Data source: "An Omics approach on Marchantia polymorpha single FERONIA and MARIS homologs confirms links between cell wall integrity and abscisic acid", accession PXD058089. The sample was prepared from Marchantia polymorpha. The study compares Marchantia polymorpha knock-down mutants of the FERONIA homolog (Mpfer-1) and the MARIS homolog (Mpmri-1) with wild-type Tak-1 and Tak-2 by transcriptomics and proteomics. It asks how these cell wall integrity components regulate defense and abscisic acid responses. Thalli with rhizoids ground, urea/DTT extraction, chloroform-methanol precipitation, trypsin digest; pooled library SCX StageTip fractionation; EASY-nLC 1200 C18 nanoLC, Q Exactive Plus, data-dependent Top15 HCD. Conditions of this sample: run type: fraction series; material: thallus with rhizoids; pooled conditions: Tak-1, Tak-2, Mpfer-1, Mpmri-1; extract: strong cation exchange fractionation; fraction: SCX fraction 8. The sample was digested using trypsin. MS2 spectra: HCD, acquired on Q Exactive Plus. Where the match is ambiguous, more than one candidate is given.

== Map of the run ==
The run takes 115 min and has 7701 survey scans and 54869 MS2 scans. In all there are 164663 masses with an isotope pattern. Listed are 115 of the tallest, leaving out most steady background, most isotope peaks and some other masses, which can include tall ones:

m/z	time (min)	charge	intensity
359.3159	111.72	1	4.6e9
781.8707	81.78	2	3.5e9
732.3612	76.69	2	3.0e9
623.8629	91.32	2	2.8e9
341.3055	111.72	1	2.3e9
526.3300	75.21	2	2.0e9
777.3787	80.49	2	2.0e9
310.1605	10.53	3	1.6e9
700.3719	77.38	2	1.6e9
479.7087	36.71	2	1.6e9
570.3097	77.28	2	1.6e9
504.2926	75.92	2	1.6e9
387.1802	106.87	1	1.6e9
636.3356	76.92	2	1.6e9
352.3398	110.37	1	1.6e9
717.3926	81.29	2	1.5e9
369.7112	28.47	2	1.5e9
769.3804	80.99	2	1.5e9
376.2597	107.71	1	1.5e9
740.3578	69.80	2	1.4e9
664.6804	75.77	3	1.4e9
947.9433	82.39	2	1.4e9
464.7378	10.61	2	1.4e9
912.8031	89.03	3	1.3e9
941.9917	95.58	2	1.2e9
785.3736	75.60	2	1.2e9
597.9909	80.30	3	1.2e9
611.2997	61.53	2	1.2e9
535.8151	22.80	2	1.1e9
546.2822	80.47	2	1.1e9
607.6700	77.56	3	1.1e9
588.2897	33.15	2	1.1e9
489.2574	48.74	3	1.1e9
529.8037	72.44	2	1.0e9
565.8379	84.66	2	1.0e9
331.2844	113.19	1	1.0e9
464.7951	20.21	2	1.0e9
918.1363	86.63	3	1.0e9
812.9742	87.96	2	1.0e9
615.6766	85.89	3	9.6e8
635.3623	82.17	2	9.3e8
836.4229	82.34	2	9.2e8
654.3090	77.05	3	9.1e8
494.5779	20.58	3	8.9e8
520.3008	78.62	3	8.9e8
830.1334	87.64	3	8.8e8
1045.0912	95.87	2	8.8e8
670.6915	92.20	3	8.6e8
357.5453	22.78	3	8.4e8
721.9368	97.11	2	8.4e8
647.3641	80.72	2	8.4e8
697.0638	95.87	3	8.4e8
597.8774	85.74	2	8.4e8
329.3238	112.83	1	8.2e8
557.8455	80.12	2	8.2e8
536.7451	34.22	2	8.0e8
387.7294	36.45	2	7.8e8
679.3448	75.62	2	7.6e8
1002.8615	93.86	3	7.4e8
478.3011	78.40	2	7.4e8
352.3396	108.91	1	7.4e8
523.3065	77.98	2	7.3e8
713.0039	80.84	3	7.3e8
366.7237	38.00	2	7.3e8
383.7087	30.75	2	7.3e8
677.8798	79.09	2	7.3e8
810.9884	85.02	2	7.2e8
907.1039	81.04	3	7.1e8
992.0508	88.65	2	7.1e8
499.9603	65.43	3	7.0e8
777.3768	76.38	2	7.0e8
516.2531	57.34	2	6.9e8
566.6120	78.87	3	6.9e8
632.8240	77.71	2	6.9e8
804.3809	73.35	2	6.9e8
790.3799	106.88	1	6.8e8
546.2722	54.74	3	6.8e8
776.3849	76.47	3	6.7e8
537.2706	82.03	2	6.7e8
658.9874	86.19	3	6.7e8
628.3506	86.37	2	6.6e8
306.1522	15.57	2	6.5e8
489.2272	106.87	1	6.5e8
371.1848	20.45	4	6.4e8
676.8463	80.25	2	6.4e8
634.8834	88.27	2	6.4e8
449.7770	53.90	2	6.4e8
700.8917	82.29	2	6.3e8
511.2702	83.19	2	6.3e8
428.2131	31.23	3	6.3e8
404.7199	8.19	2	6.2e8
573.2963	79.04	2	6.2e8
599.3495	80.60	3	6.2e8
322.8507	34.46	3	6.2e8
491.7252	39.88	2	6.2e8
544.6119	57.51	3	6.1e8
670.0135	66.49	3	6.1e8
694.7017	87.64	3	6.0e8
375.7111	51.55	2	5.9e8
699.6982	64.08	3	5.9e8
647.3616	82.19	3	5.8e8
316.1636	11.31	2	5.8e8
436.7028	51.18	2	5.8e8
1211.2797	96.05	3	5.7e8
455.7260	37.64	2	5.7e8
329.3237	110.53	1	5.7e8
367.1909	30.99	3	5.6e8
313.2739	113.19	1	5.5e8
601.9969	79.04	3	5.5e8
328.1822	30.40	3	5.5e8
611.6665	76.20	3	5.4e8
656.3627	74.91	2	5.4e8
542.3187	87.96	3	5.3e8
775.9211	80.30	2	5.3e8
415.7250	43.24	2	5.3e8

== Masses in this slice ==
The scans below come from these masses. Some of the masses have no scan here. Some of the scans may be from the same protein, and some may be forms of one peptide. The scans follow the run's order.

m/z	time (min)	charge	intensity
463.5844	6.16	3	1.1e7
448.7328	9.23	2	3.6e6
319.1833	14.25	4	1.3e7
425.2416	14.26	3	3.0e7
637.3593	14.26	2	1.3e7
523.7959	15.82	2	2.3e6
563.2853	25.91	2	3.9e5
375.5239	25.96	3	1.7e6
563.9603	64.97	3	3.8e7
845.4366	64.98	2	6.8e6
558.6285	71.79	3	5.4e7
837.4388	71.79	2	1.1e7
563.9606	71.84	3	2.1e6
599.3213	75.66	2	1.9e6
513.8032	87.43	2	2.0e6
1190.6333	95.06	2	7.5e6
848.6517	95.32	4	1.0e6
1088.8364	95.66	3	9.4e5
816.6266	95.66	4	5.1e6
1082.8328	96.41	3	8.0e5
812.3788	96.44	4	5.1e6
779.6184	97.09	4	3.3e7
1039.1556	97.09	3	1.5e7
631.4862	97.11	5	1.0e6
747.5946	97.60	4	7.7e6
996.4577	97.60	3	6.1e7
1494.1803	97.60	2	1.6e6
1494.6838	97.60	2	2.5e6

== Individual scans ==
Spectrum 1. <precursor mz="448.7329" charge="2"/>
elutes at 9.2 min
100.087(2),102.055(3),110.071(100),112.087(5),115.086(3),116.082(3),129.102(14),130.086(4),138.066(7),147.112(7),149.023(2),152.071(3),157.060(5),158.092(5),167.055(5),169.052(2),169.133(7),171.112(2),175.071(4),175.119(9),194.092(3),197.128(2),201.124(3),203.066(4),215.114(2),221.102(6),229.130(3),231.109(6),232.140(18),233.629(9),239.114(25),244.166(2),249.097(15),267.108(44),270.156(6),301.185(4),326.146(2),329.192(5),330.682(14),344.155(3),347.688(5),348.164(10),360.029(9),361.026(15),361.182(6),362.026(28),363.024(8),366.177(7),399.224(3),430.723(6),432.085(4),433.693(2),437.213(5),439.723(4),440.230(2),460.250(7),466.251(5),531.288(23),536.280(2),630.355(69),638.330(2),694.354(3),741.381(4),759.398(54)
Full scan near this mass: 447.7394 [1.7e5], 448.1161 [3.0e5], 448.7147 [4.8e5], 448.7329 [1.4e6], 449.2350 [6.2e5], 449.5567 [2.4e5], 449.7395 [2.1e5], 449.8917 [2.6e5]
Assignments:
| m/z | ion |
|---|---|
| 102.055 | Imm-E |
| 110.071 | Imm-H |
| 112.087 | Imm-R-NH3 |
| 158.092 | y1-NH3 |
| 171.112 | internal VA |
| 175.119 | y1 |
| 215.114 | y2-NH3 |
| 232.140 | y2 |
| 239.114 | a2 |
| 249.097 | b2-H2O |
| 267.108 | b2 |
| 344.155 | y3-NH3 |
| 348.164 | b3-H2O |
| 361.182 | y3 |
| 366.177 | b3 |
| 399.224 | internal EVAV |
| 437.213 | b4 |
| 439.723 | precursor-H2O++ |
| 460.250 | y4 |
| 531.288 | y5 |
| 536.280 | b5 |
| 630.355 | y6 |
| 741.381 | y7-H2O |
| 759.398 | y7 |
Best candidate: HEVAVEGR (almost certain, 99%)
Protein: Homogentisate 1,2-dioxygenase C-terminal domain-containing protein (AXG93_4762s1000, A0A176W1F0)

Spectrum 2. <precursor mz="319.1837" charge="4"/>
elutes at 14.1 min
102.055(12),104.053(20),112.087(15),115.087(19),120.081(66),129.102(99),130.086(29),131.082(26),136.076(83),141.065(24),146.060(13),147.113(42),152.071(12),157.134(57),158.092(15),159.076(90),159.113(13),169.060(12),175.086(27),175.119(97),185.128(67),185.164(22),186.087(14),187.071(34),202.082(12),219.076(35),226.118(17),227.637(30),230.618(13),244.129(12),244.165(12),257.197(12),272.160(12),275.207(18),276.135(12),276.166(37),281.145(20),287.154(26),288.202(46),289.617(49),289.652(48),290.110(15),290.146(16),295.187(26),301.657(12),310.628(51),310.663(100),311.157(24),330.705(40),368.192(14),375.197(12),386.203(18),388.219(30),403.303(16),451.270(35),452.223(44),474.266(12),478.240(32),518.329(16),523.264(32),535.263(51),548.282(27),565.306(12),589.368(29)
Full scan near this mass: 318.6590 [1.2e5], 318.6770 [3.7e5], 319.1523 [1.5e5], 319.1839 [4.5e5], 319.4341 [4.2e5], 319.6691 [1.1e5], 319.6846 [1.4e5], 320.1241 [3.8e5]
Assignments:
| m/z | ion |
|---|---|
| 129.102 | y1-H2O |
| 130.086 | y1-NH3 |
| 147.113 | y1 |
| 157.134 | a2 |
| 185.128 | b2 |
| 244.165 | a3 |
| 257.197 | y2-H2O |
| 272.160 | b3 |
| 275.207 | y2 |
| 295.187 | y5++ |
| 330.705 | y6++ |
| 368.192 | b4-H2O |
| 386.203 | b4 |
| 388.219 | y7++ |
| 403.303 | y3 |
| 518.329 | y4 |
| 589.368 | y5 |
Best candidate: IASNLDAADKKK (almost certain, 99%)
Protein: Uncharacterized protein (AXG93_3506s1130, A0A176VKF2)

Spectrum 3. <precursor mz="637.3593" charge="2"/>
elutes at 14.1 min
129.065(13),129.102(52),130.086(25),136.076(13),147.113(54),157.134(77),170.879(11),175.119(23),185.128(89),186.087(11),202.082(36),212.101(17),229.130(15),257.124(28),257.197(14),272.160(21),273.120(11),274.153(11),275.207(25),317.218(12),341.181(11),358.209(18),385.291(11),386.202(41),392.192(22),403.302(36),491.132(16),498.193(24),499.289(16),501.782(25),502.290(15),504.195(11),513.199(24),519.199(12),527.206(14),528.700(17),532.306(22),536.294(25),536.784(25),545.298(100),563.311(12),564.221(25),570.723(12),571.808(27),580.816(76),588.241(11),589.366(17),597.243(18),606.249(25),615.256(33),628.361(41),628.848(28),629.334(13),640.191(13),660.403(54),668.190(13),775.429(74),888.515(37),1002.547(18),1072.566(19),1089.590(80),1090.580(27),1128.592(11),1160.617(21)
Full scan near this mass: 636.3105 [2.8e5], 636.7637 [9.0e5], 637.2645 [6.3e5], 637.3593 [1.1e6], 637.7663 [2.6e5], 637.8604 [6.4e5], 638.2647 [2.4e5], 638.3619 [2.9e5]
Same neutral mass as scan 2, in a different charge state and at about the same time. The peaks in common include that scan's b2, b3, b4, y1, y2, y3 and y5.
Assignments:
| m/z | ion |
|---|---|
| 129.102 | y1-H2O |
| 130.086 | y1-NH3 |
| 147.113 | y1 |
| 157.134 | a2 |
| 185.128 | b2 |
| 202.082 | internal SN |
| 257.197 | y2-H2O |
| 272.160 | b3 |
| 273.120 | internal ASN |
| 275.207 | y2 |
| 358.209 | a4 |
| 385.291 | y3-H2O |
| 386.202 | b4 |
| 403.302 | y3 |
| 499.289 | b5 |
| 501.782 | y9++ |
| 536.294 | y10-H2O++ |
| 536.784 | y10-NH3++ |
| 545.298 | y10++ |
| 571.808 | y11-H2O++ |
| 580.816 | y11++ |
| 589.366 | y5 |
| 628.848 | precursor-NH3++ |
| 660.403 | y6 |
| 775.429 | y7 |
| 888.515 | y8 |
| 1002.547 | y9 |
| 1072.566 | y10-NH3 |
| 1089.590 | y10 |
| 1160.617 | y11 |
Best candidate: IASNLDAADKKK (almost certain, 99%)
Protein: Uncharacterized protein (AXG93_3506s1130, A0A176VKF2)

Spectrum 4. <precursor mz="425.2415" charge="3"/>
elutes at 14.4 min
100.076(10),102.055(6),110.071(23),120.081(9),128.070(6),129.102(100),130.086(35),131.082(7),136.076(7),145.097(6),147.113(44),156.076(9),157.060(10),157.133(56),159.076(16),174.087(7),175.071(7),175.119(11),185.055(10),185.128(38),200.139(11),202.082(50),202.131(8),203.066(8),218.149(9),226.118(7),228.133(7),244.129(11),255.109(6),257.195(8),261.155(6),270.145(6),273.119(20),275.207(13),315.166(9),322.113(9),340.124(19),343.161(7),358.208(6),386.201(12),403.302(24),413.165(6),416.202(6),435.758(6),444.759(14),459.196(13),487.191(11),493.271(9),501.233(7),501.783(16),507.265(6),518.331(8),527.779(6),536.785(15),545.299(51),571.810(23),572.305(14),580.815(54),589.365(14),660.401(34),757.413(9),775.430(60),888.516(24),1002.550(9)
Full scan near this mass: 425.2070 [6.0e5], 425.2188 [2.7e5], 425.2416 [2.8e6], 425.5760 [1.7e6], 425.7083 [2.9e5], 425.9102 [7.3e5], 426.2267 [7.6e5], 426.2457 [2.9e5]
The same neutral mass as scan 3, at another charge and at about the same time. Recurring here: that scan's y5, y6, y7, y8, y9, y9++, y10++ and y11++.
Assignments:
| m/z | ion |
|---|---|
| 129.102 | y1-H2O |
| 130.086 | y1-NH3 |
| 131.082 | internal AS-CO |
| 147.113 | y1 |
| 157.133 | a2 |
| 159.076 | internal AS |
| 174.087 | internal SN-CO |
| 185.128 | b2 |
| 200.139 | internal NL-CO |
| 202.082 | internal SN |
| 228.133 | internal NL |
| 244.129 | internal DK |
| 255.109 | internal ASN-H2O |
| 257.195 | y2-H2O |
| 273.119 | internal ASN |
| 275.207 | y2 |
| 315.166 | internal SNL |
| 343.161 | internal NLD |
| 358.208 | a4 |
| 386.201 | b4 |
| 403.302 | y3 |
| 435.758 | y8-H2O++ |
| 444.759 | y8++ |
| 493.271 | y9-NH3++ |
| 501.783 | y9++ |
| 518.331 | y4 |
| 536.785 | y10-NH3++ |
| 545.299 | y10++ |
| 571.810 | y11-H2O++ |
| 572.305 | y11-NH3++ |
| 580.815 | y11++ |
| 589.365 | y5 |
| 660.401 | y6 |
| 757.413 | y7-H2O |
| 775.430 | y7 |
| 888.516 | y8 |
| 1002.550 | y9 |
Best candidate: IASNLDAADKKK (almost certain, 99%)
Protein: Uncharacterized protein (AXG93_3506s1130, A0A176VKF2)

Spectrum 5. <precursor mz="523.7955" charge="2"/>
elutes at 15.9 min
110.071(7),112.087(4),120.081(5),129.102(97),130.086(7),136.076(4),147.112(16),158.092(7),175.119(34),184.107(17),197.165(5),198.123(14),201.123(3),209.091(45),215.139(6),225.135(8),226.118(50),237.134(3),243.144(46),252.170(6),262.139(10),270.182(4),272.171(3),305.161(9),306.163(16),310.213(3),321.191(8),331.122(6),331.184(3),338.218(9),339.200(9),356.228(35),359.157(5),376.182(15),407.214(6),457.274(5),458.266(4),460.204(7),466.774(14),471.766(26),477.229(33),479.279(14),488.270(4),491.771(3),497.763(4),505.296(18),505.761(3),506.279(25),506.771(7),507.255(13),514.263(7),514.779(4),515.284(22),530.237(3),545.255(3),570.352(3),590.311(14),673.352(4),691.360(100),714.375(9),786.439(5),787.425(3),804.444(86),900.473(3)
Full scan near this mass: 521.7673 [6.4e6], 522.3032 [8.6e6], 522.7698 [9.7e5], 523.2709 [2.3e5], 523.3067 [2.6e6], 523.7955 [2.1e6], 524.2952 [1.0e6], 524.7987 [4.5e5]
Assignments:
| m/z | ion |
|---|---|
| 129.102 | y1-H2O |
| 130.086 | y1-NH3 |
| 147.112 | y1 |
| 215.139 | internal IT |
| 225.135 | b2-H2O |
| 226.118 | b2-NH3 |
| 243.144 | b2 |
| 262.139 | y2 |
| 331.122 | internal TND |
| 338.218 | b3-H2O |
| 339.200 | b3-NH3 |
| 356.228 | b3 |
| 359.157 | y3-NH3 |
| 376.182 | y3 |
| 457.274 | b4 |
| 460.204 | y4-NH3 |
| 466.774 | y8++ |
| 477.229 | y4 |
| 515.284 | precursor-NH3++ |
| 590.311 | y5 |
| 673.352 | y6-H2O |
| 691.360 | y6 |
| 786.439 | y7-H2O |
| 787.425 | y7-NH3 |
| 804.444 | y7 |
| 900.473 | b8 |
Best candidate: NKITITNDK (almost certain, 99%)
Protein: Uncharacterized protein (AXG93_3506s1130, A0A176VKF2)

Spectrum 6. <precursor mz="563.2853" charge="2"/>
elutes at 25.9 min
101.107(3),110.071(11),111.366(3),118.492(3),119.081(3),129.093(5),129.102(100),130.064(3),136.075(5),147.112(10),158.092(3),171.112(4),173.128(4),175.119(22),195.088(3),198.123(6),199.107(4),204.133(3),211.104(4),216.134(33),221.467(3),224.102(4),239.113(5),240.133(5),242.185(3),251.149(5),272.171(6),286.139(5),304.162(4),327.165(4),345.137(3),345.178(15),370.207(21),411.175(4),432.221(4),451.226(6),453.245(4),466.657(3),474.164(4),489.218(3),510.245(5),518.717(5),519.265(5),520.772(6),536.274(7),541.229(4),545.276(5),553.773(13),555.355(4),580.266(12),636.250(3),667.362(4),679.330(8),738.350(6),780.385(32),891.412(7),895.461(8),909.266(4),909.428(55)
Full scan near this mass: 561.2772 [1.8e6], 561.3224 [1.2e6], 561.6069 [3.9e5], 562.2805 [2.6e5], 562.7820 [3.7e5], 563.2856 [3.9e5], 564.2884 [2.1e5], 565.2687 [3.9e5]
Assignments:
| m/z | ion |
|---|---|
| 101.107 | Imm-K |
| 158.092 | y1-NH3 |
| 175.119 | y1 |
| 198.123 | b2-H2O |
| 199.107 | b2-NH3 |
| 216.134 | b2 |
| 304.162 | y2 |
| 327.165 | b3-H2O |
| 345.178 | b3 |
| 451.226 | y3 |
| 519.265 | y8++ |
| 553.773 | precursor-H2O++ |
| 580.266 | y4 |
| 679.330 | y5 |
| 780.385 | y6 |
| 891.412 | y7-H2O |
| 909.428 | y7 |
Best candidate: SKETVEFER with an M+1 precursor (almost certain, 99%)
Protein: Homogentisate 1,2-dioxygenase C-terminal domain-containing protein (AXG93_4762s1000, A0A176W1F0)

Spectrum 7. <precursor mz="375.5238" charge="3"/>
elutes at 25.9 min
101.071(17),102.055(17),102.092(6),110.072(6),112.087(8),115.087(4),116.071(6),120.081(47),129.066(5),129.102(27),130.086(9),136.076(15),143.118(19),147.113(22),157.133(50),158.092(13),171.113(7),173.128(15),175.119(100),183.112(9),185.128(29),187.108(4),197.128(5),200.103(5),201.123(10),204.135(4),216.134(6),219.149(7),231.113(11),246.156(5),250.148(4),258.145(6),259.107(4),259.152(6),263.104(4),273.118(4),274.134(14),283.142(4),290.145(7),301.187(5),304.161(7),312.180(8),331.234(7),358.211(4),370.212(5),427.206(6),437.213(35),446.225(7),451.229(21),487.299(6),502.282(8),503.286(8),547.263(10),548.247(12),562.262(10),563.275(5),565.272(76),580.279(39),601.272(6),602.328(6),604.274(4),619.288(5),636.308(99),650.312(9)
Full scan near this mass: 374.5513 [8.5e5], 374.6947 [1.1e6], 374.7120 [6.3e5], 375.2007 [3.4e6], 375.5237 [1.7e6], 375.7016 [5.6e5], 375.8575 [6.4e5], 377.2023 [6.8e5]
Assignments:
| m/z | ion |
|---|---|
| 102.055 | Imm-E |
| 112.087 | Imm-R-NH3 |
| 120.081 | Imm-F |
| 158.092 | y1-NH3 |
| 175.119 | y1 |
| 216.134 | b2 |
| 304.161 | y2 |
| 446.225 | b4 |
| 451.229 | y3 |
| 562.262 | y4-H2O |
| 580.279 | y4 |
Best candidate: SKETVEFER (almost certain, 99%)
Protein: Homogentisate 1,2-dioxygenase C-terminal domain-containing protein (AXG93_4762s1000, A0A176W1F0)

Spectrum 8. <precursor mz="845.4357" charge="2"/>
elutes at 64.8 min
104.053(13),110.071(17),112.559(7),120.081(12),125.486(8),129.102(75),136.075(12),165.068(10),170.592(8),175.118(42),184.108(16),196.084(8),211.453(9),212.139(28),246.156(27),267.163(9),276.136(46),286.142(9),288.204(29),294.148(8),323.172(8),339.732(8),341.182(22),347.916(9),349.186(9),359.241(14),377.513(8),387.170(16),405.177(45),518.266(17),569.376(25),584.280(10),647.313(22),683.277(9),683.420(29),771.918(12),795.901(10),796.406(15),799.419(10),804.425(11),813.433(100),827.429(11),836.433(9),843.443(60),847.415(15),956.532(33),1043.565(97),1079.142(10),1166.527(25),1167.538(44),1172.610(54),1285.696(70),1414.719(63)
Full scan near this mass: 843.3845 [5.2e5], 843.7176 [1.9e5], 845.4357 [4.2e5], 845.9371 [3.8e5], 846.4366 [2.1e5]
Assignments:
| m/z | ion |
|---|---|
| 104.053 | Imm-M |
| 175.118 | y1 |
| 212.139 | b2-CH4SO |
| 246.156 | y2 |
| 276.136 | b2 |
| 341.182 | b3-CH4SO |
| 359.241 | y3 |
| 387.170 | b3-H2O |
| 405.177 | b3 |
| 518.266 | b4 |
| 569.376 | y5 |
| 647.313 | b5 |
| 683.420 | y6 |
| 771.918 | y13++ |
| 813.433 | precursor-CH4SO++ |
| 836.433 | precursor-H2O++ |
| 843.443 | y7 |
| 847.415 | b7 |
| 956.532 | y8 |
| 1043.565 | y9 |
| 1172.610 | y10 |
| 1285.696 | y11 |
| 1414.719 | y12 |
Best candidate: M(+15.99)KELESIC(+57.02)NPIIAR (almost certain, 99%)
Protein: Uncharacterized protein (AXG93_3506s1130, A0A176VKF2)

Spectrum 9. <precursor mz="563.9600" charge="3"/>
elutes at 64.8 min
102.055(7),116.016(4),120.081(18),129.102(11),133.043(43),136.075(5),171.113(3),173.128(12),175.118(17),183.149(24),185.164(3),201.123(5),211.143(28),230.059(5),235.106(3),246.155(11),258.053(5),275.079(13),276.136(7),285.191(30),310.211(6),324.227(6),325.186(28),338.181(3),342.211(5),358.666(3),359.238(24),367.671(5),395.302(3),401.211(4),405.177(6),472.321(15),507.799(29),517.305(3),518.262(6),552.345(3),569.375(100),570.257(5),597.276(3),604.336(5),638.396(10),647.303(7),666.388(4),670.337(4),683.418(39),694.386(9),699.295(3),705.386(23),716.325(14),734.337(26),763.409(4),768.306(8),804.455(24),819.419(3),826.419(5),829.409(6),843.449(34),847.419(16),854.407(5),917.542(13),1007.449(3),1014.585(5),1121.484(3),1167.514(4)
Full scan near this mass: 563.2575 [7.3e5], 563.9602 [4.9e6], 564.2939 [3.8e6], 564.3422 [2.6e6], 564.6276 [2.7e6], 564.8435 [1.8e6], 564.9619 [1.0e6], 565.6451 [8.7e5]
Same neutral mass as scan 8, in a different charge state and at about the same time. Shared peaks include that scan's b5, b7, y1, y2, y3, y5, y6 and y7.
Assignments:
| m/z | ion |
|---|---|
| 102.055 | Imm-E |
| 133.043 | Imm-C(cam) |
| 173.128 | internal SI-CO |
| 175.118 | y1 |
| 183.149 | internal PI-CO |
| 201.123 | internal SI |
| 211.143 | internal PI |
| 246.155 | y2 |
| 275.079 | internal C(+57.02)N |
| 276.136 | b2 |
| 285.191 | y5++ |
| 324.227 | internal PII |
| 325.186 | internal NPI |
| 342.211 | y6++ |
| 358.666 | b6-H2O++ |
| 359.238 | y3 |
| 367.671 | b6++ |
| 405.177 | b3 |
| 472.321 | y4 |
| 518.262 | b4 |
| 552.345 | y5-NH3 |
| 569.375 | y5 |
| 647.303 | b5 |
| 666.388 | y6-NH3 |
| 670.337 | b6-CH4SO |
| 683.418 | y6 |
| 716.325 | b6-H2O |
| 734.337 | b6 |
| 763.409 | y13-NH3++ |
| 819.419 | a7 |
| 826.419 | y7-NH3 |
| 829.409 | b7-H2O |
| 843.449 | y7 |
| 847.419 | b7 |
| 1007.449 | b8 |
| 1121.484 | b9 |
Best candidate: M(+15.99)KELESIC(+57.02)NPIIAR (almost certain, 99%)
Protein: Uncharacterized protein (AXG93_3506s1130, A0A176VKF2)

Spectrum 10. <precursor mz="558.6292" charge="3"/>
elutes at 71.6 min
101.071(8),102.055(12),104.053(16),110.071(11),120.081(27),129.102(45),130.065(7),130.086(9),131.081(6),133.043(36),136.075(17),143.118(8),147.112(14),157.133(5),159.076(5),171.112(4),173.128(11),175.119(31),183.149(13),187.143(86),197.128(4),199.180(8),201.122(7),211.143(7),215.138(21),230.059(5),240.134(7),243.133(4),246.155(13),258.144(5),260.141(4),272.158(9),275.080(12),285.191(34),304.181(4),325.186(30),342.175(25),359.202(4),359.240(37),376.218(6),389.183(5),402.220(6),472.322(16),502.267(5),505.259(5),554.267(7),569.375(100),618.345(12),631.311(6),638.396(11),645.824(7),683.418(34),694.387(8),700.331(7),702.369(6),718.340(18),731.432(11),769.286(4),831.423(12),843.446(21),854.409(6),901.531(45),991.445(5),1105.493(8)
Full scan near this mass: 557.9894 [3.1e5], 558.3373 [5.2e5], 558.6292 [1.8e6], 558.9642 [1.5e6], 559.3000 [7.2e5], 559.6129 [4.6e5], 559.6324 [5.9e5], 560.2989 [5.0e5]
Compared with scan 8, this peptide measures about 15.99 Da lighter. The peaks in common include that scan's y1, y2, y3, y5, y6 and y7. Shifted by that mass: that scan's b2 to 260.141, b3 to 389.183, b4 to 502.267, b5 to 631.311, b7 to 831.423.
Assignments:
| m/z | ion |
|---|---|
| 102.055 | Imm-E |
| 104.053 | Imm-M |
| 133.043 | Imm-C(cam) |
| 175.119 | y1 |
| 246.155 | y2 |
| 260.141 | b2 |
| 285.191 | y5++ |
| 325.186 | internal NPI |
| 359.240 | y3 |
| 389.183 | b3 |
| 472.322 | y4 |
| 502.267 | b4 |
| 569.375 | y5 |
| 631.311 | b5 |
| 683.418 | y6 |
| 700.331 | b6-H2O |
| 718.340 | b6 |
| 831.423 | b7 |
| 843.446 | y7 |
| 991.445 | b8 |
| 1105.493 | b9 |
Best candidate: MKELESIC(+57.02)NPIIAR (almost certain, 99%)
Protein: Uncharacterized protein (AXG93_3506s1130, A0A176VKF2)

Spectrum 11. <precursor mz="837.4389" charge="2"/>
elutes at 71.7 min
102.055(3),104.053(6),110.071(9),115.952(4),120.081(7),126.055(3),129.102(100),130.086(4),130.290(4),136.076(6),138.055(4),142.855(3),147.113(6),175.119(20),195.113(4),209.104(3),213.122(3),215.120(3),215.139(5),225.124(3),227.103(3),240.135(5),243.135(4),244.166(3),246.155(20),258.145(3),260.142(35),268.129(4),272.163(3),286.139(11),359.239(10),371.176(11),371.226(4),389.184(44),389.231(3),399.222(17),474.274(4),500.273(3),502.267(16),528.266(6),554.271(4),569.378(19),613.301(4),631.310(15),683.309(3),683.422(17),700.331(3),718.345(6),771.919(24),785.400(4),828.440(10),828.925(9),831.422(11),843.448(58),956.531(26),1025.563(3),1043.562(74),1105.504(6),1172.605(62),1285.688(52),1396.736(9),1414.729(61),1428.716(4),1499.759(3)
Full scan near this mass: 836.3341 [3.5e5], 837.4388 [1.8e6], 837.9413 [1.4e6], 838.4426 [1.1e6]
Same neutral mass as scan 10, in a different charge state and at about the same time. The peaks in common include that scan's b7, b9, y1, y2, y3, y5, y6 and y7.
Assignments:
| m/z | ion |
|---|---|
| 102.055 | Imm-E |
| 104.053 | Imm-M |
| 175.119 | y1 |
| 215.139 | internal EL-CO |
| 225.124 | internal EL-H2O |
| 240.135 | internal KE-H2O |
| 243.135 | internal EL |
| 246.155 | y2 |
| 258.145 | internal KE |
| 260.142 | b2 |
| 359.239 | y3 |
| 371.176 | b3-H2O |
| 371.226 | internal KEL |
| 389.184 | b3 |
| 474.274 | a4 |
| 500.273 | internal KELE |
| 502.267 | b4 |
| 569.378 | y5 |
| 613.301 | b5-H2O |
| 631.310 | b5 |
| 683.422 | y6 |
| 700.331 | b6-H2O |
| 718.345 | b6 |
| 771.919 | y13++ |
| 828.925 | precursor-NH3++ |
| 831.422 | b7 |
| 843.448 | y7 |
| 956.531 | y8 |
| 1043.562 | y9 |
| 1105.504 | b9 |
| 1172.605 | y10 |
| 1285.688 | y11 |
| 1414.729 | y12 |
| 1428.716 | b12 |
| 1499.759 | b13 |
Best candidate: MKELESIC(+57.02)NPIIAR (almost certain, 99%)
Protein: Uncharacterized protein (AXG93_3506s1130, A0A176VKF2)

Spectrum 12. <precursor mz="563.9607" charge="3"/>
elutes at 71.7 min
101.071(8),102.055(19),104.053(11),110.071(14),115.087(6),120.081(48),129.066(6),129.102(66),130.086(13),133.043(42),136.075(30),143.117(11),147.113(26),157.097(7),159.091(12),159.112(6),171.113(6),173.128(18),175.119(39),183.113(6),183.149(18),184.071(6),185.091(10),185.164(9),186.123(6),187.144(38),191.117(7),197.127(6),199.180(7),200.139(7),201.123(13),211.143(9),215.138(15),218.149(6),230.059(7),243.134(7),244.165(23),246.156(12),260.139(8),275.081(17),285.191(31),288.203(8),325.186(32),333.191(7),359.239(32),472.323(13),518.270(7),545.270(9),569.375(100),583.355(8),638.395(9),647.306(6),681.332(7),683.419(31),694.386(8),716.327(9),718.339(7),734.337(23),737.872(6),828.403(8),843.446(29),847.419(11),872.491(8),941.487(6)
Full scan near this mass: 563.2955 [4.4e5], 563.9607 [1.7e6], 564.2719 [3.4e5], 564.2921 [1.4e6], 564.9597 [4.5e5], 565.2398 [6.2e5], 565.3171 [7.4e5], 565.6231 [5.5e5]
The same precursor as scan 9, but 7 min later. Shared peaks include scan 9's y1, y2, y3, y4, y5, y5++, y6 and y7.
Assignments:
| m/z | ion |
|---|---|
| 102.055 | Imm-E |
| 104.053 | Imm-M |
| 133.043 | Imm-C(cam) |
| 175.119 | y1 |
| 246.156 | y2 |
| 285.191 | y5++ |
| 325.186 | internal NPI |
| 359.239 | y3 |
| 472.323 | y4 |
| 569.375 | y5 |
| 647.306 | b5 |
| 683.419 | y6 |
| 716.327 | b6-H2O |
| 734.337 | b6 |
| 843.446 | y7 |
| 847.419 | b7 |
Best candidate: M(+15.99)KELESIC(+57.02)NPIIAR (almost certain, 99%)
Protein: Uncharacterized protein (AXG93_3506s1130, A0A176VKF2)

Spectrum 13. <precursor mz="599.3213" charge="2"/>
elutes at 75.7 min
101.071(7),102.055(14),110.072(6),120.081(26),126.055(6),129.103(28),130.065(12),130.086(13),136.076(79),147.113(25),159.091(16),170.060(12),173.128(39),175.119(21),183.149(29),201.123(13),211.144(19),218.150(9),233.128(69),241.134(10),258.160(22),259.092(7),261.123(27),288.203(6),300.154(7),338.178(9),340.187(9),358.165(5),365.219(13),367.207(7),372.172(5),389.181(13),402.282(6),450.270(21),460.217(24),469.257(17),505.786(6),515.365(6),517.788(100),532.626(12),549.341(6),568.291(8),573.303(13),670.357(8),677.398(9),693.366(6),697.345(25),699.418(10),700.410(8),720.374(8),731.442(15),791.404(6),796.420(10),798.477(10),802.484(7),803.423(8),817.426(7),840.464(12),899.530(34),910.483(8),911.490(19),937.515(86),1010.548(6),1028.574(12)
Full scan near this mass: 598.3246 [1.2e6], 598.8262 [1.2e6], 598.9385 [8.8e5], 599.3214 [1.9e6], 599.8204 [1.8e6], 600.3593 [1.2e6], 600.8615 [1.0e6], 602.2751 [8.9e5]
Assignments:
| m/z | ion |
|---|---|
| 101.071 | Imm-Q |
| 120.081 | Imm-F |
| 129.103 | y1-H2O |
| 130.086 | y1-NH3 |
| 136.076 | Imm-Y |
| 147.113 | y1 |
| 201.123 | y2-NH3 |
| 218.150 | y2 |
| 233.128 | a2 |
| 261.123 | b2 |
| 365.219 | y3 |
| 389.181 | internal PYQ |
| 460.217 | internal PYQA |
| 469.257 | y8++ |
| 517.788 | y9++ |
| 549.341 | y5 |
| 573.303 | internal PYQAI |
| 670.357 | internal PPYQAI |
| 677.398 | y6 |
| 720.374 | internal PYQAIF |
| 840.464 | y7 |
| 937.515 | y8 |
Best candidate: YPPYQAIFAK (almost certain, 99%)
Protein: V-type proton ATPase subunit (AXG93_1762s1020, A0A176WB61)

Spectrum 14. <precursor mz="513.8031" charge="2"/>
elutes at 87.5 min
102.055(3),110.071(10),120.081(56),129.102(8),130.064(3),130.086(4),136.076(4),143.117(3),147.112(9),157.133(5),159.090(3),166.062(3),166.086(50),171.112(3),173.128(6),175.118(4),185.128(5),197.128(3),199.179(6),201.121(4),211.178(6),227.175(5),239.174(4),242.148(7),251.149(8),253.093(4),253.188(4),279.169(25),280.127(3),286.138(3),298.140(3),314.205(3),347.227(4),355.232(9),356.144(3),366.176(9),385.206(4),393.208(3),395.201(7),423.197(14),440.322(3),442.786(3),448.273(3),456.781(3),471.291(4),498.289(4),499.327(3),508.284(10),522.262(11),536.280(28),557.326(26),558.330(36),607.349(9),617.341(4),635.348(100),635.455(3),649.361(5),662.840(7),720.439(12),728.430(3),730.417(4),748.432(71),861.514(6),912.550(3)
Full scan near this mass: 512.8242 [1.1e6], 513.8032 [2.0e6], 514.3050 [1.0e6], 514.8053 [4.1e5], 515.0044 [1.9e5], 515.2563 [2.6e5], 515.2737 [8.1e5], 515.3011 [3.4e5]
Assignments:
| m/z | ion |
|---|---|
| 110.071 | Imm-H |
| 120.081 | Imm-F |
| 143.117 | internal GI-CO |
| 166.086 | y1 |
| 171.112 | internal GI |
| 199.179 | internal II-CO |
| 227.175 | internal II |
| 251.149 | b2 |
| 253.093 | internal HD |
| 279.169 | y2 |
| 286.138 | internal DGI |
| 366.176 | b3 |
| 385.206 | internal DGIV |
| 395.201 | a4 |
| 423.197 | b4 |
| 508.284 | a5 |
| 536.280 | b5 |
| 607.349 | a6 |
| 617.341 | b6-H2O |
| 635.348 | b6 |
| 720.439 | a7 |
| 730.417 | b7-H2O |
| 748.432 | b7 |
| 861.514 | b8 |
Best candidate: IHDGIVIIF (almost certain, 99%)
Protein: V-type proton ATPase subunit (AXG93_1762s1020, A0A176WB61)

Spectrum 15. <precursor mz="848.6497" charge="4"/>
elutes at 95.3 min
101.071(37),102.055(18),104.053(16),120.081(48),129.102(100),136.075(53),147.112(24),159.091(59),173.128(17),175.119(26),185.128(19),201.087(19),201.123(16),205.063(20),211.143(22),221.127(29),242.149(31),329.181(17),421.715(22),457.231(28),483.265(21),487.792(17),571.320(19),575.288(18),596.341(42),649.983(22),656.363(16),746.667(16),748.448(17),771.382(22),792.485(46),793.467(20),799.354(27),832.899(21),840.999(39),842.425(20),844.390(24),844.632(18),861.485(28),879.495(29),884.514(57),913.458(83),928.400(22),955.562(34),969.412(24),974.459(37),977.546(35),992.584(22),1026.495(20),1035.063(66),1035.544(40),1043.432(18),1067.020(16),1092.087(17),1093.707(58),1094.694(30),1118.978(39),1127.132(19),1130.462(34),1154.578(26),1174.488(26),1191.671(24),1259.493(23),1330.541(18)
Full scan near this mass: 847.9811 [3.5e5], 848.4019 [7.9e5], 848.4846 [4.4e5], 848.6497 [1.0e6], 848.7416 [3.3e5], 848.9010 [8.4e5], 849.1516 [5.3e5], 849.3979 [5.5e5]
Assignments:
| m/z | ion |
|---|---|
| 101.071 | Imm-Q |
| 102.055 | Imm-E |
| 104.053 | Imm-M |
| 120.081 | Imm-F |
| 129.102 | y1-H2O |
| 147.112 | y1 |
| 159.091 | Imm-W |
| 421.715 | b8++ |
| 457.231 | b9++ |
| 649.983 | b17+++ |
| 656.363 | b6 |
| 771.382 | b7 |
| 799.354 | y6 |
| 842.425 | b8 |
| 913.458 | b9 |
| 928.400 | y7 |
| 969.412 | y16++ |
| 974.459 | b17++ |
| 1043.432 | y8 |
| 1118.978 | y18++ |
| 1130.462 | y9 |
| 1154.578 | b11 |
| 1174.488 | y19-NH3++ |
| 1259.493 | y10 |
| 1330.541 | y11 |
Best candidate: KIEDAVDAAIQWLDHNQLAESDEFDDKM(+15.99)K with an M+1 precursor (highly likely, 90%); KIEDAVDAAIQ(+0.98)WLDHNQLAESDEFDDKM(+15.99)K (less likely, 5%)
The extra dalton could be deamidation or an isotope peak.
Protein: Uncharacterized protein (AXG93_3506s1130, A0A176VKF2)

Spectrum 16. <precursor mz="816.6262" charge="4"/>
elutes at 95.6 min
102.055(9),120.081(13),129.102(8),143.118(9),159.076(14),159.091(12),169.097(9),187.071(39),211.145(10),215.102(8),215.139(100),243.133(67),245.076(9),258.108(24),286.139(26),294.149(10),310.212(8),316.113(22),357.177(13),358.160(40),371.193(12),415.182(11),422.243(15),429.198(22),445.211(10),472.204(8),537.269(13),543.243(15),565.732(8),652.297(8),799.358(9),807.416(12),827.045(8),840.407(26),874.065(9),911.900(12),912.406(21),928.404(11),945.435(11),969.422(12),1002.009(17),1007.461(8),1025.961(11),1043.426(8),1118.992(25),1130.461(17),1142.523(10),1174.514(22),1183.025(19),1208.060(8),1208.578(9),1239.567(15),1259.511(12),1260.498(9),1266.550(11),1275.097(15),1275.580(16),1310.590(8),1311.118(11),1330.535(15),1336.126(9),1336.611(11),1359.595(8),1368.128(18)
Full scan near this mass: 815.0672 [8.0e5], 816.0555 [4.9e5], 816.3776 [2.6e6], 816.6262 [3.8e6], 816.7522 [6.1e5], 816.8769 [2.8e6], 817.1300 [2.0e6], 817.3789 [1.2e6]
Assignments:
| m/z | ion |
|---|---|
| 102.055 | Imm-E |
| 120.081 | Imm-F |
| 129.102 | y1-H2O |
| 159.076 | internal DA-CO |
| 159.091 | Imm-W |
| 187.071 | internal DA |
| 215.102 | internal VD |
| 215.139 | a2 |
| 243.133 | b2 |
| 245.076 | internal ED |
| 258.108 | internal DAA |
| 286.139 | internal DAV |
| 294.149 | y2 |
| 316.113 | internal EDA |
| 357.177 | internal AVDA |
| 358.160 | b3 |
| 371.193 | internal DAAI |
| 415.182 | internal EDAV |
| 422.243 | y3 |
| 429.198 | b4 |
| 537.269 | y4 |
| 565.732 | y9++ |
| 652.297 | y5 |
| 799.358 | y6 |
| 874.065 | y22+++ |
| 911.900 | y15++ |
| 912.406 | y23+++ |
| 928.404 | y7 |
| 945.435 | y24+++ |
| 969.422 | y16++ |
| 1007.461 | y26+++ |
| 1025.961 | y17++ |
| 1043.426 | y8 |
| 1118.992 | y18++ |
| 1130.461 | y9 |
| 1174.514 | y19-NH3++ |
| 1183.025 | y19++ |
| 1239.567 | y20++ |
| 1259.511 | y10 |
| 1266.550 | y21-NH3++ |
| 1275.097 | y21++ |
| 1310.590 | y22++ |
| 1330.535 | y11 |
| 1359.595 | y23-NH3++ |
| 1368.128 | y23++ |
Best candidate: IEDAVDAAIQWLDHNQLAESDEFDDKM(+15.99)K with an M+1 precursor (almost certain, 99%)
Protein: Uncharacterized protein (AXG93_3506s1130, A0A176VKF2)

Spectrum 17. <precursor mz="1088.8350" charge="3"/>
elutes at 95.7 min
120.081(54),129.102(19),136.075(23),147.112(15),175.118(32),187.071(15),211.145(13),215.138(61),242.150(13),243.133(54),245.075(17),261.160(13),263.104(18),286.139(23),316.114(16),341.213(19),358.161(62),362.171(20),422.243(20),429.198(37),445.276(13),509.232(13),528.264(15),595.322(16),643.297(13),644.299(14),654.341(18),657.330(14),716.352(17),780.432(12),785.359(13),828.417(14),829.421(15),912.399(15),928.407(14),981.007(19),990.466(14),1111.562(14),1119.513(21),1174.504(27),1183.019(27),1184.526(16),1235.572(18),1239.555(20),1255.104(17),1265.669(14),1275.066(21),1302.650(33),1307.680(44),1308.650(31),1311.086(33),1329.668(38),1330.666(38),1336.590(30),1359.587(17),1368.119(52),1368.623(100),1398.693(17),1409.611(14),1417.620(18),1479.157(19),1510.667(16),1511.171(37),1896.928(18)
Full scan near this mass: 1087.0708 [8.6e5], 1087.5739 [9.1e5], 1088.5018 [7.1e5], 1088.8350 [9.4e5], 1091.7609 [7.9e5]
Assignments:
| m/z | ion |
|---|---|
| 120.081 | Imm-F |
| 129.102 | y1-H2O |
| 147.112 | y1 |
| 215.138 | a2 |
| 243.133 | b2 |
| 286.139 | internal DAV |
| 316.114 | internal EDA |
| 358.161 | b3 |
| 422.243 | y3 |
| 429.198 | b4 |
| 528.264 | b5 |
| 643.297 | b6 |
| 644.299 | b6 isotope |
| 785.359 | b8 |
| 928.407 | y7 |
| 1174.504 | y19-NH3++ |
| 1183.019 | y19++ |
| 1239.555 | y20++ |
| 1275.066 | y21++ |
| 1307.680 | b12-H2O |
| 1308.650 | b12-NH3 |
| 1359.587 | y23-NH3++ |
| 1368.119 | y23++ |
| 1368.623 | y23++ isotope |
| 1510.667 | y26++ |
| 1511.171 | y26++ isotope |
Best candidate: IEDAVDAAIQWLDHNQLAESDEFDDKM(+15.99)K with an M+2 precursor (highly likely, 85%)
Protein: Uncharacterized protein (AXG93_3506s1130, A0A176VKF2)

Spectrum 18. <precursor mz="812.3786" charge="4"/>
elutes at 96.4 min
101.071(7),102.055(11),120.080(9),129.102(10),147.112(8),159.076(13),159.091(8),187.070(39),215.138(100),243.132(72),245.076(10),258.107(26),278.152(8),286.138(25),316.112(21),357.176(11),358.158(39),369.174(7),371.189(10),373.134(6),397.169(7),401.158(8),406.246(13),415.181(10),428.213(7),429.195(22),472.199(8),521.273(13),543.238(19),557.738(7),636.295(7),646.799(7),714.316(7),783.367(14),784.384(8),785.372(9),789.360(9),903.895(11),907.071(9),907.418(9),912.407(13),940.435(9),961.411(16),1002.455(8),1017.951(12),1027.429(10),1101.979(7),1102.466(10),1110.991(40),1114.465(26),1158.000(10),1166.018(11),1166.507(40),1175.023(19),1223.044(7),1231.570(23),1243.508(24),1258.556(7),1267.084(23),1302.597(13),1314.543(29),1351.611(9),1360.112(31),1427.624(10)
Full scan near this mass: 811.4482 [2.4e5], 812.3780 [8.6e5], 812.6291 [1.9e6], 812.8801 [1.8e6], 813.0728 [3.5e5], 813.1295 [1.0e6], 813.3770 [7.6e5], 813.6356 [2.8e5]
Assignments:
| m/z | ion |
|---|---|
| 101.071 | Imm-Q |
| 102.055 | Imm-E |
| 120.080 | Imm-F |
| 129.102 | y1-H2O |
| 147.112 | y1 |
| 159.076 | internal DA-CO |
| 159.091 | Imm-W |
| 187.070 | internal DA |
| 215.138 | a2 |
| 243.132 | b2 |
| 245.076 | internal ED |
| 258.107 | internal DAA |
| 278.152 | y2 |
| 286.138 | internal DAV |
| 316.112 | internal EDA |
| 357.176 | internal AVDA |
| 358.158 | b3 |
| 371.189 | internal DAAI |
| 406.246 | y3 |
| 415.181 | internal EDAV |
| 429.195 | b4 |
| 521.273 | y4 |
| 557.738 | y9++ |
| 636.295 | y5 |
| 714.316 | y12++ |
| 783.367 | y6 |
| 785.372 | b8 |
| 903.895 | y15++ |
| 907.071 | y23+++ |
| 912.407 | y7 |
| 961.411 | y16++ |
| 1017.951 | y17++ |
| 1027.429 | y8 |
| 1101.979 | y18-H2O++ |
| 1102.466 | y18-NH3++ |
| 1110.991 | y18++ |
| 1114.465 | y9 |
| 1166.018 | y19-H2O++ |
| 1166.507 | y19-NH3++ |
| 1175.023 | y19++ |
| 1223.044 | y20-NH3++ |
| 1231.570 | y20++ |
| 1243.508 | y10 |
| 1258.556 | y21-NH3++ |
| 1267.084 | y21++ |
| 1302.597 | y22++ |
| 1314.543 | y11 |
| 1351.611 | y23-NH3++ |
| 1360.112 | y23++ |
| 1427.624 | y12 |
Best candidate: IEDAVDAAIQWLDHNQLAESDEFDDKMK (almost certain, 99%)
Protein: Uncharacterized protein (AXG93_3506s1130, A0A176VKF2)

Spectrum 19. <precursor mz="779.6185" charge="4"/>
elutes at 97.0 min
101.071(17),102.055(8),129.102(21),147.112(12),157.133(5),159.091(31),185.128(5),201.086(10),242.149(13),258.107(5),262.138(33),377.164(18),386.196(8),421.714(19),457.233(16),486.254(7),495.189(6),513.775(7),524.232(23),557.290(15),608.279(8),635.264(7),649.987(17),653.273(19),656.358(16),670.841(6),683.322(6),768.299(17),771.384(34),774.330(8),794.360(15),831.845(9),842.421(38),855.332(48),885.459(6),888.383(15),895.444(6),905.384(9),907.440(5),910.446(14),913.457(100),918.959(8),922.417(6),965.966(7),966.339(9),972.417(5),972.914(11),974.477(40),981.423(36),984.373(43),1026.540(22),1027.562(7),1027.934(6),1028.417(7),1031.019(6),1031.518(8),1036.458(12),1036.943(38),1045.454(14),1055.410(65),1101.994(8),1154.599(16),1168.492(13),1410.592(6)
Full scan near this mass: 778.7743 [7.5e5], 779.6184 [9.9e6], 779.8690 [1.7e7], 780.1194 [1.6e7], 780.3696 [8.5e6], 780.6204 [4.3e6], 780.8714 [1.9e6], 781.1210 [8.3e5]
Assignments:
| m/z | ion |
|---|---|
| 101.071 | Imm-Q |
| 102.055 | Imm-E |
| 129.102 | y1-H2O |
| 147.112 | y1 |
| 157.133 | internal AI-CO |
| 159.091 | Imm-W |
| 185.128 | internal AI |
| 201.086 | internal AE |
| 242.149 | internal IQ |
| 258.107 | internal DAA |
| 262.138 | y2 |
| 377.164 | y3 |
| 386.196 | b7++ |
| 421.714 | b8++ |
| 457.233 | b9++ |
| 486.254 | b4 |
| 495.189 | internal DHNQ |
| 513.775 | b10++ |
| 524.232 | y4 |
| 557.290 | b5 |
| 635.264 | y5-H2O |
| 649.987 | b17+++ |
| 653.273 | y5 |
| 656.358 | b6 |
| 670.841 | b12++ |
| 768.299 | y6 |
| 771.384 | b7 |
| 774.330 | y13++ |
| 831.845 | y14++ |
| 842.421 | b8 |
| 855.332 | y7 |
| 885.459 | a9 |
| 888.383 | y15++ |
| 895.444 | b9-H2O |
| 910.446 | b16++ |
| 913.457 | b9 |
| 965.966 | b17-NH3++ |
| 972.417 | y16-H2O++ |
| 972.914 | y16-NH3++ |
| 974.477 | b17++ |
| 981.423 | y16++ |
| 984.373 | y8 |
| 1026.540 | b10 |
| 1031.019 | b18++ |
| 1031.518 | b18++ isotope |
| 1036.943 | y17-NH3++ |
| 1045.454 | y17++ |
| 1055.410 | y9 |
| 1101.994 | y18++ |
| 1154.599 | b11 |
| 1168.492 | y10 |
| 1410.592 | y12 |
Best candidate: KIEDAVDAAIQWLDHNQLAESDEFDDK (almost certain, 99%)
Protein: Uncharacterized protein (AXG93_3506s1130, A0A176VKF2)

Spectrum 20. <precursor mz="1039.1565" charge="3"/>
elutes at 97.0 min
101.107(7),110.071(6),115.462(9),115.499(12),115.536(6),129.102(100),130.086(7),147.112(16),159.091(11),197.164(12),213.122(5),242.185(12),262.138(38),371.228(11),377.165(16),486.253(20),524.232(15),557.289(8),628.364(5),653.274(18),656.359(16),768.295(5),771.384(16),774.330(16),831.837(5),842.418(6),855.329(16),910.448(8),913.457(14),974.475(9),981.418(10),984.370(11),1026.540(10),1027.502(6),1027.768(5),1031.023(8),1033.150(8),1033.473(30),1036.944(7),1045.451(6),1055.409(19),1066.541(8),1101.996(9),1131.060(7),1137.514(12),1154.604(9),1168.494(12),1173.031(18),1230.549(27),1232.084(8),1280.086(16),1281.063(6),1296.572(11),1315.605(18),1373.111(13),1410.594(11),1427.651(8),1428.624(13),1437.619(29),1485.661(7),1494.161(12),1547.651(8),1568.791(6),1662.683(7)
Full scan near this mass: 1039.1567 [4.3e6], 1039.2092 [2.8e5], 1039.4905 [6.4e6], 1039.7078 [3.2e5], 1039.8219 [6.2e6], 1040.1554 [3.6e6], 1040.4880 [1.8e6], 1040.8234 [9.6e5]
The same neutral mass as scan 19, at another charge and at about the same time. Recurring here: scan 19's y9, y10, y12, y13++, y14++, y16++, y17++ and y18++.
Assignments:
| m/z | ion |
|---|---|
| 101.107 | a1 |
| 110.071 | Imm-H |
| 129.102 | y1-H2O |
| 130.086 | y1-NH3 |
| 147.112 | y1 |
| 159.091 | Imm-W |
| 242.185 | b2 |
| 262.138 | y2 |
| 371.228 | b3 |
| 377.165 | y3 |
| 486.253 | b4 |
| 524.232 | y4 |
| 557.289 | b5 |
| 628.364 | a6 |
| 653.274 | y5 |
| 656.359 | b6 |
| 768.295 | y6 |
| 771.384 | b7 |
| 774.330 | y13++ |
| 831.837 | y14++ |
| 842.418 | b8 |
| 855.329 | y7 |
| 910.448 | b16++ |
| 913.457 | b9 |
| 974.475 | b17++ |
| 981.418 | y16++ |
| 984.370 | y8 |
| 1026.540 | b10 |
| 1031.023 | b18++ |
| 1033.150 | precursor-H2O+++ |
| 1033.473 | precursor-NH3+++ |
| 1036.944 | y17-NH3++ |
| 1045.451 | y17++ |
| 1055.409 | y9 |
| 1066.541 | b19++ |
| 1101.996 | y18++ |
| 1131.060 | b20++ |
| 1137.514 | y19++ |
| 1154.604 | b11 |
| 1168.494 | y10 |
| 1173.031 | y20++ |
| 1230.549 | y21++ |
| 1232.084 | b22++ |
| 1280.086 | y22++ |
| 1315.605 | y23++ |
| 1373.111 | y24++ |
| 1410.594 | y12 |
| 1427.651 | b25++ |
| 1428.624 | y25-H2O++ |
| 1437.619 | y25++ |
| 1485.661 | y26-NH3++ |
| 1494.161 | y26++ |
| 1547.651 | y13 |
| 1568.791 | b14 |
| 1662.683 | y14 |
Best candidate: KIEDAVDAAIQWLDHNQLAESDEFDDK (almost certain, 99%)
Protein: Uncharacterized protein (AXG93_3506s1130, A0A176VKF2)

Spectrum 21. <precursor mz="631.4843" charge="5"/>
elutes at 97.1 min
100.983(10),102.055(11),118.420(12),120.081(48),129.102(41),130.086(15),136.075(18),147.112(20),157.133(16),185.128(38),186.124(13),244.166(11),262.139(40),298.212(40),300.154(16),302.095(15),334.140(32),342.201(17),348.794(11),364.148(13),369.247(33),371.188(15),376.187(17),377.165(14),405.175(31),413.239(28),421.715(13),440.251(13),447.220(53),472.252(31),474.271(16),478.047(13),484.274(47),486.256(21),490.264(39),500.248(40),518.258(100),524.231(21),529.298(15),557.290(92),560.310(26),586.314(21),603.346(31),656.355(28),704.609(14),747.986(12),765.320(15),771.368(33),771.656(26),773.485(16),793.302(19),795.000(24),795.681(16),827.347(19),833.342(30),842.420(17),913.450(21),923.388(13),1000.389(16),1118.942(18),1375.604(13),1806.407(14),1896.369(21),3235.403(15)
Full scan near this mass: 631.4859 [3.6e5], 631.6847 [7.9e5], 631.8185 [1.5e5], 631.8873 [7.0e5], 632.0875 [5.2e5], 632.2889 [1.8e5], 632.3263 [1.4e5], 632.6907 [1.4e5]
Assignments:
| m/z | ion |
|---|---|
| 102.055 | Imm-E |
| 120.081 | Imm-F |
| 129.102 | y1-H2O |
| 130.086 | y1-NH3 |
| 147.112 | y1 |
| 262.139 | y2 |
| 371.188 | internal DAAI |
| 377.165 | y3 |
| 421.715 | b8++ |
| 486.256 | b4 |
| 524.231 | y4 |
| 529.298 | a5 |
| 557.290 | b5 |
| 656.355 | b6 |
| 771.368 | b7 |
| 793.302 | y13++ |
| 795.000 | y20+++ |
| 833.342 | y21+++ |
| 842.420 | b8 |
| 913.450 | b9 |
| 1000.389 | y16++ |
Best candidate: KIEDAVDAAIQWLDHNQLAESDEFDDK with a calcium ion in place of two protons (+37.947 Da); the site is not settled (about even, 40%)
Protein: Uncharacterized protein (AXG93_3506s1130, A0A176VKF2), if the peptide is right

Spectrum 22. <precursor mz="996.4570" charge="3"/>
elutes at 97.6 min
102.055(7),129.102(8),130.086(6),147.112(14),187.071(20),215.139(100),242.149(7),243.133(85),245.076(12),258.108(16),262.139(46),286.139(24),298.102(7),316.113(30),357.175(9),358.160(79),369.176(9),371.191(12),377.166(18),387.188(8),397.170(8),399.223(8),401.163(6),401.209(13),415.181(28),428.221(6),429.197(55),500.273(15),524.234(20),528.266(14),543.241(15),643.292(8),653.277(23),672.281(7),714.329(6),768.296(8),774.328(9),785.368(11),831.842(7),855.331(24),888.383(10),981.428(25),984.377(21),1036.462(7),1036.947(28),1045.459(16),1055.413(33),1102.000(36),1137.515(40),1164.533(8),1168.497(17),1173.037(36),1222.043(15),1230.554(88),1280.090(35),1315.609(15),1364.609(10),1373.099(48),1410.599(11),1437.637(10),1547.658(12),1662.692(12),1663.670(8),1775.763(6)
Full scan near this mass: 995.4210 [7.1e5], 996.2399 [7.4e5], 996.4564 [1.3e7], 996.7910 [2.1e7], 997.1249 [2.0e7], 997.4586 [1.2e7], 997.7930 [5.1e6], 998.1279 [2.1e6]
Relative to scan 19, the neutral mass is about 128.10 Da lighter. Shared peaks include that scan's y10, y12, y13++, y14++, y15++, y16++, y17++ and y18++. Moved by the same mass: scan 19's b4 to 358.160 (b3 here), b5 to 429.197 (b4 here), b6 to 528.266 (b5 here), b7 to 643.292 (b6 here), b8 to 714.329 (b7 here).
Assignments:
| m/z | ion |
|---|---|
| 102.055 | Imm-E |
| 129.102 | y1-H2O |
| 130.086 | y1-NH3 |
| 147.112 | y1 |
| 187.071 | internal DA |
| 215.139 | a2 |
| 242.149 | internal IQ |
| 243.133 | b2 |
| 245.076 | internal ED |
| 258.108 | internal DAA |
| 262.139 | y2 |
| 286.139 | internal DAV |
| 298.102 | internal EDA-H2O |
| 316.113 | internal EDA |
| 357.175 | internal AVDA |
| 358.160 | b3 |
| 371.191 | internal DAAI |
| 377.166 | y3 |
| 401.163 | internal DAVD |
| 415.181 | internal EDAV |
| 429.197 | b4 |
| 500.273 | a5 |
| 524.234 | y4 |
| 528.266 | b5 |
| 643.292 | b6 |
| 653.277 | y5 |
| 714.329 | b7 |
| 768.296 | y6 |
| 774.328 | y13++ |
| 785.368 | b8 |
| 831.842 | y14++ |
| 855.331 | y7 |
| 888.383 | y15++ |
| 981.428 | y16++ |
| 984.377 | y8 |
| 1036.947 | y17-NH3++ |
| 1045.459 | y17++ |
| 1055.413 | y9 |
| 1102.000 | y18++ |
| 1137.515 | y19++ |
| 1168.497 | y10 |
| 1173.037 | y20++ |
| 1222.043 | y21-NH3++ |
| 1230.554 | y21++ |
| 1280.090 | y22++ |
| 1315.609 | y23++ |
| 1364.609 | y24-NH3++ |
| 1410.599 | y12 |
| 1437.637 | y25++ |
| 1547.658 | y13 |
| 1662.692 | y14 |
| 1775.763 | y15 |
Best candidate: IEDAVDAAIQWLDHNQLAESDEFDDK (almost certain, 99%)
Protein: Uncharacterized protein (AXG93_3506s1130, A0A176VKF2)

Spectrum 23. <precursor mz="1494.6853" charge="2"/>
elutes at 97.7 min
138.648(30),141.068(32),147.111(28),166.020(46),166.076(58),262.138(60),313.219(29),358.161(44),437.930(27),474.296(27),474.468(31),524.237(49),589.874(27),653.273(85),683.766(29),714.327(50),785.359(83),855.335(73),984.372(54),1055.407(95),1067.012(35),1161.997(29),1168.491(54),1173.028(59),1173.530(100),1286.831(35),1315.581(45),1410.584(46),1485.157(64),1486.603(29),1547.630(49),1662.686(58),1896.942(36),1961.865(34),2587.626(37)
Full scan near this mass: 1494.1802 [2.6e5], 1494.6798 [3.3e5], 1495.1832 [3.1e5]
Assignments:
| m/z | ion |
|---|---|
| 147.111 | y1 |
| 262.138 | y2 |
| 358.161 | b3 |
| 524.237 | y4 |
| 653.273 | y5 |
| 714.327 | b7 |
| 785.359 | b8 |
| 855.335 | y7 |
| 984.372 | y8 |
| 1055.407 | y9 |
| 1067.012 | b19++ |
| 1168.491 | y10 |
| 1173.028 | y20++ |
| 1173.530 | y20++ isotope |
| 1315.581 | y23++ |
| 1410.584 | y12 |
| 1485.157 | precursor-H2O++ |
| 1547.630 | y13 |
| 1662.686 | y14 |
| 1961.865 | y16 |
Best candidate: IEDAVDAAIQWLDHNQLAESDEFDDK with an M+1 precursor (almost certain, 99%)
Protein: Uncharacterized protein (AXG93_3506s1130, A0A176VKF2)

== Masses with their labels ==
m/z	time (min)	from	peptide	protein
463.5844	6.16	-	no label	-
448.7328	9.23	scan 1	HEVAVEGR	Homogentisate 1,2-dioxygenase C-terminal domain-containing protein (A0A176W1F0)
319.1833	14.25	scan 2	IASNLDAADKKK	Uncharacterized protein (A0A176VKF2)
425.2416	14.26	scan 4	IASNLDAADKKK	Uncharacterized protein (A0A176VKF2)
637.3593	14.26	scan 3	IASNLDAADKKK	Uncharacterized protein (A0A176VKF2)
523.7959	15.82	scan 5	NKITITNDK	Uncharacterized protein (A0A176VKF2)
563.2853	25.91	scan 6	SKETVEFER with an M+1 precursor	Homogentisate 1,2-dioxygenase C-terminal domain-containing protein (A0A176W1F0)
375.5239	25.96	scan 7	SKETVEFER	Homogentisate 1,2-dioxygenase C-terminal domain-containing protein (A0A176W1F0)
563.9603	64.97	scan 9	M(+15.99)KELESIC(+57.02)NPIIAR	Uncharacterized protein (A0A176VKF2)
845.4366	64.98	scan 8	M(+15.99)KELESIC(+57.02)NPIIAR	Uncharacterized protein (A0A176VKF2)
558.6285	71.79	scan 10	MKELESIC(+57.02)NPIIAR	Uncharacterized protein (A0A176VKF2)
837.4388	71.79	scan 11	MKELESIC(+57.02)NPIIAR	Uncharacterized protein (A0A176VKF2)
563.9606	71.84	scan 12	M(+15.99)KELESIC(+57.02)NPIIAR	Uncharacterized protein (A0A176VKF2)
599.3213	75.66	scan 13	YPPYQAIFAK	V-type proton ATPase subunit (A0A176WB61)
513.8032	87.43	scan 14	IHDGIVIIF	V-type proton ATPase subunit (A0A176WB61)
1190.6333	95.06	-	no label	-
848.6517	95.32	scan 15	KIEDAVDAAIQWLDHNQLAESDEFDDKM(+15.99)K with an M+1 precursor	Uncharacterized protein (A0A176VKF2)
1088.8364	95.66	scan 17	IEDAVDAAIQWLDHNQLAESDEFDDKM(+15.99)K with an M+2 precursor	Uncharacterized protein (A0A176VKF2)
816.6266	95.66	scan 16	IEDAVDAAIQWLDHNQLAESDEFDDKM(+15.99)K with an M+1 precursor	Uncharacterized protein (A0A176VKF2)
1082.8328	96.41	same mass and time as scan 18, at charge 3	IEDAVDAAIQWLDHNQLAESDEFDDKMK	Uncharacterized protein (A0A176VKF2)
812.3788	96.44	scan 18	IEDAVDAAIQWLDHNQLAESDEFDDKMK	Uncharacterized protein (A0A176VKF2)
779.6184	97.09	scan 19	KIEDAVDAAIQWLDHNQLAESDEFDDK	Uncharacterized protein (A0A176VKF2)
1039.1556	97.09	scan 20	KIEDAVDAAIQWLDHNQLAESDEFDDK	Uncharacterized protein (A0A176VKF2)
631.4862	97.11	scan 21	KIEDAVDAAIQWLDHNQLAESDEFDDK + a calcium ion in place of two protons (+37.947 Da) (site open) (only a guess)	Uncharacterized protein (A0A176VKF2), if the peptide is right
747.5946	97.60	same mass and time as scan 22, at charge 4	IEDAVDAAIQWLDHNQLAESDEFDDK	Uncharacterized protein (A0A176VKF2)
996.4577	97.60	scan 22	IEDAVDAAIQWLDHNQLAESDEFDDK	Uncharacterized protein (A0A176VKF2)
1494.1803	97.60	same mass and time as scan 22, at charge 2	IEDAVDAAIQWLDHNQLAESDEFDDK	Uncharacterized protein (A0A176VKF2)
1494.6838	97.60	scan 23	IEDAVDAAIQWLDHNQLAESDEFDDK with an M+1 precursor	Uncharacterized protein (A0A176VKF2)

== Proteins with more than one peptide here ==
- Scans 1, 6 and 7: 2 peptides of Homogentisate 1,2-dioxygenase C-terminal domain-containing protein (AXG93_4762s1000, A0A176W1F0). These scans cover residues 54-61 and 244-252 of its 363 residues.
- Scans 2, 3, 4, 5, 8, 9, 10, 11, 12, 15, 16, 17, 18, 19, 20, 22 and 23: 7 peptides of Uncharacterized protein (AXG93_3506s1130, A0A176VKF2). These scans cover residues 505-513 and 564-615 of its 650 residues. Scan 21 may belong here too.
- Scans 13 and 14: 2 peptides of V-type proton ATPase subunit (AXG93_1762s1020, A0A176WB61). These scans cover residues 271-280 and 343-351 of its 351 residues.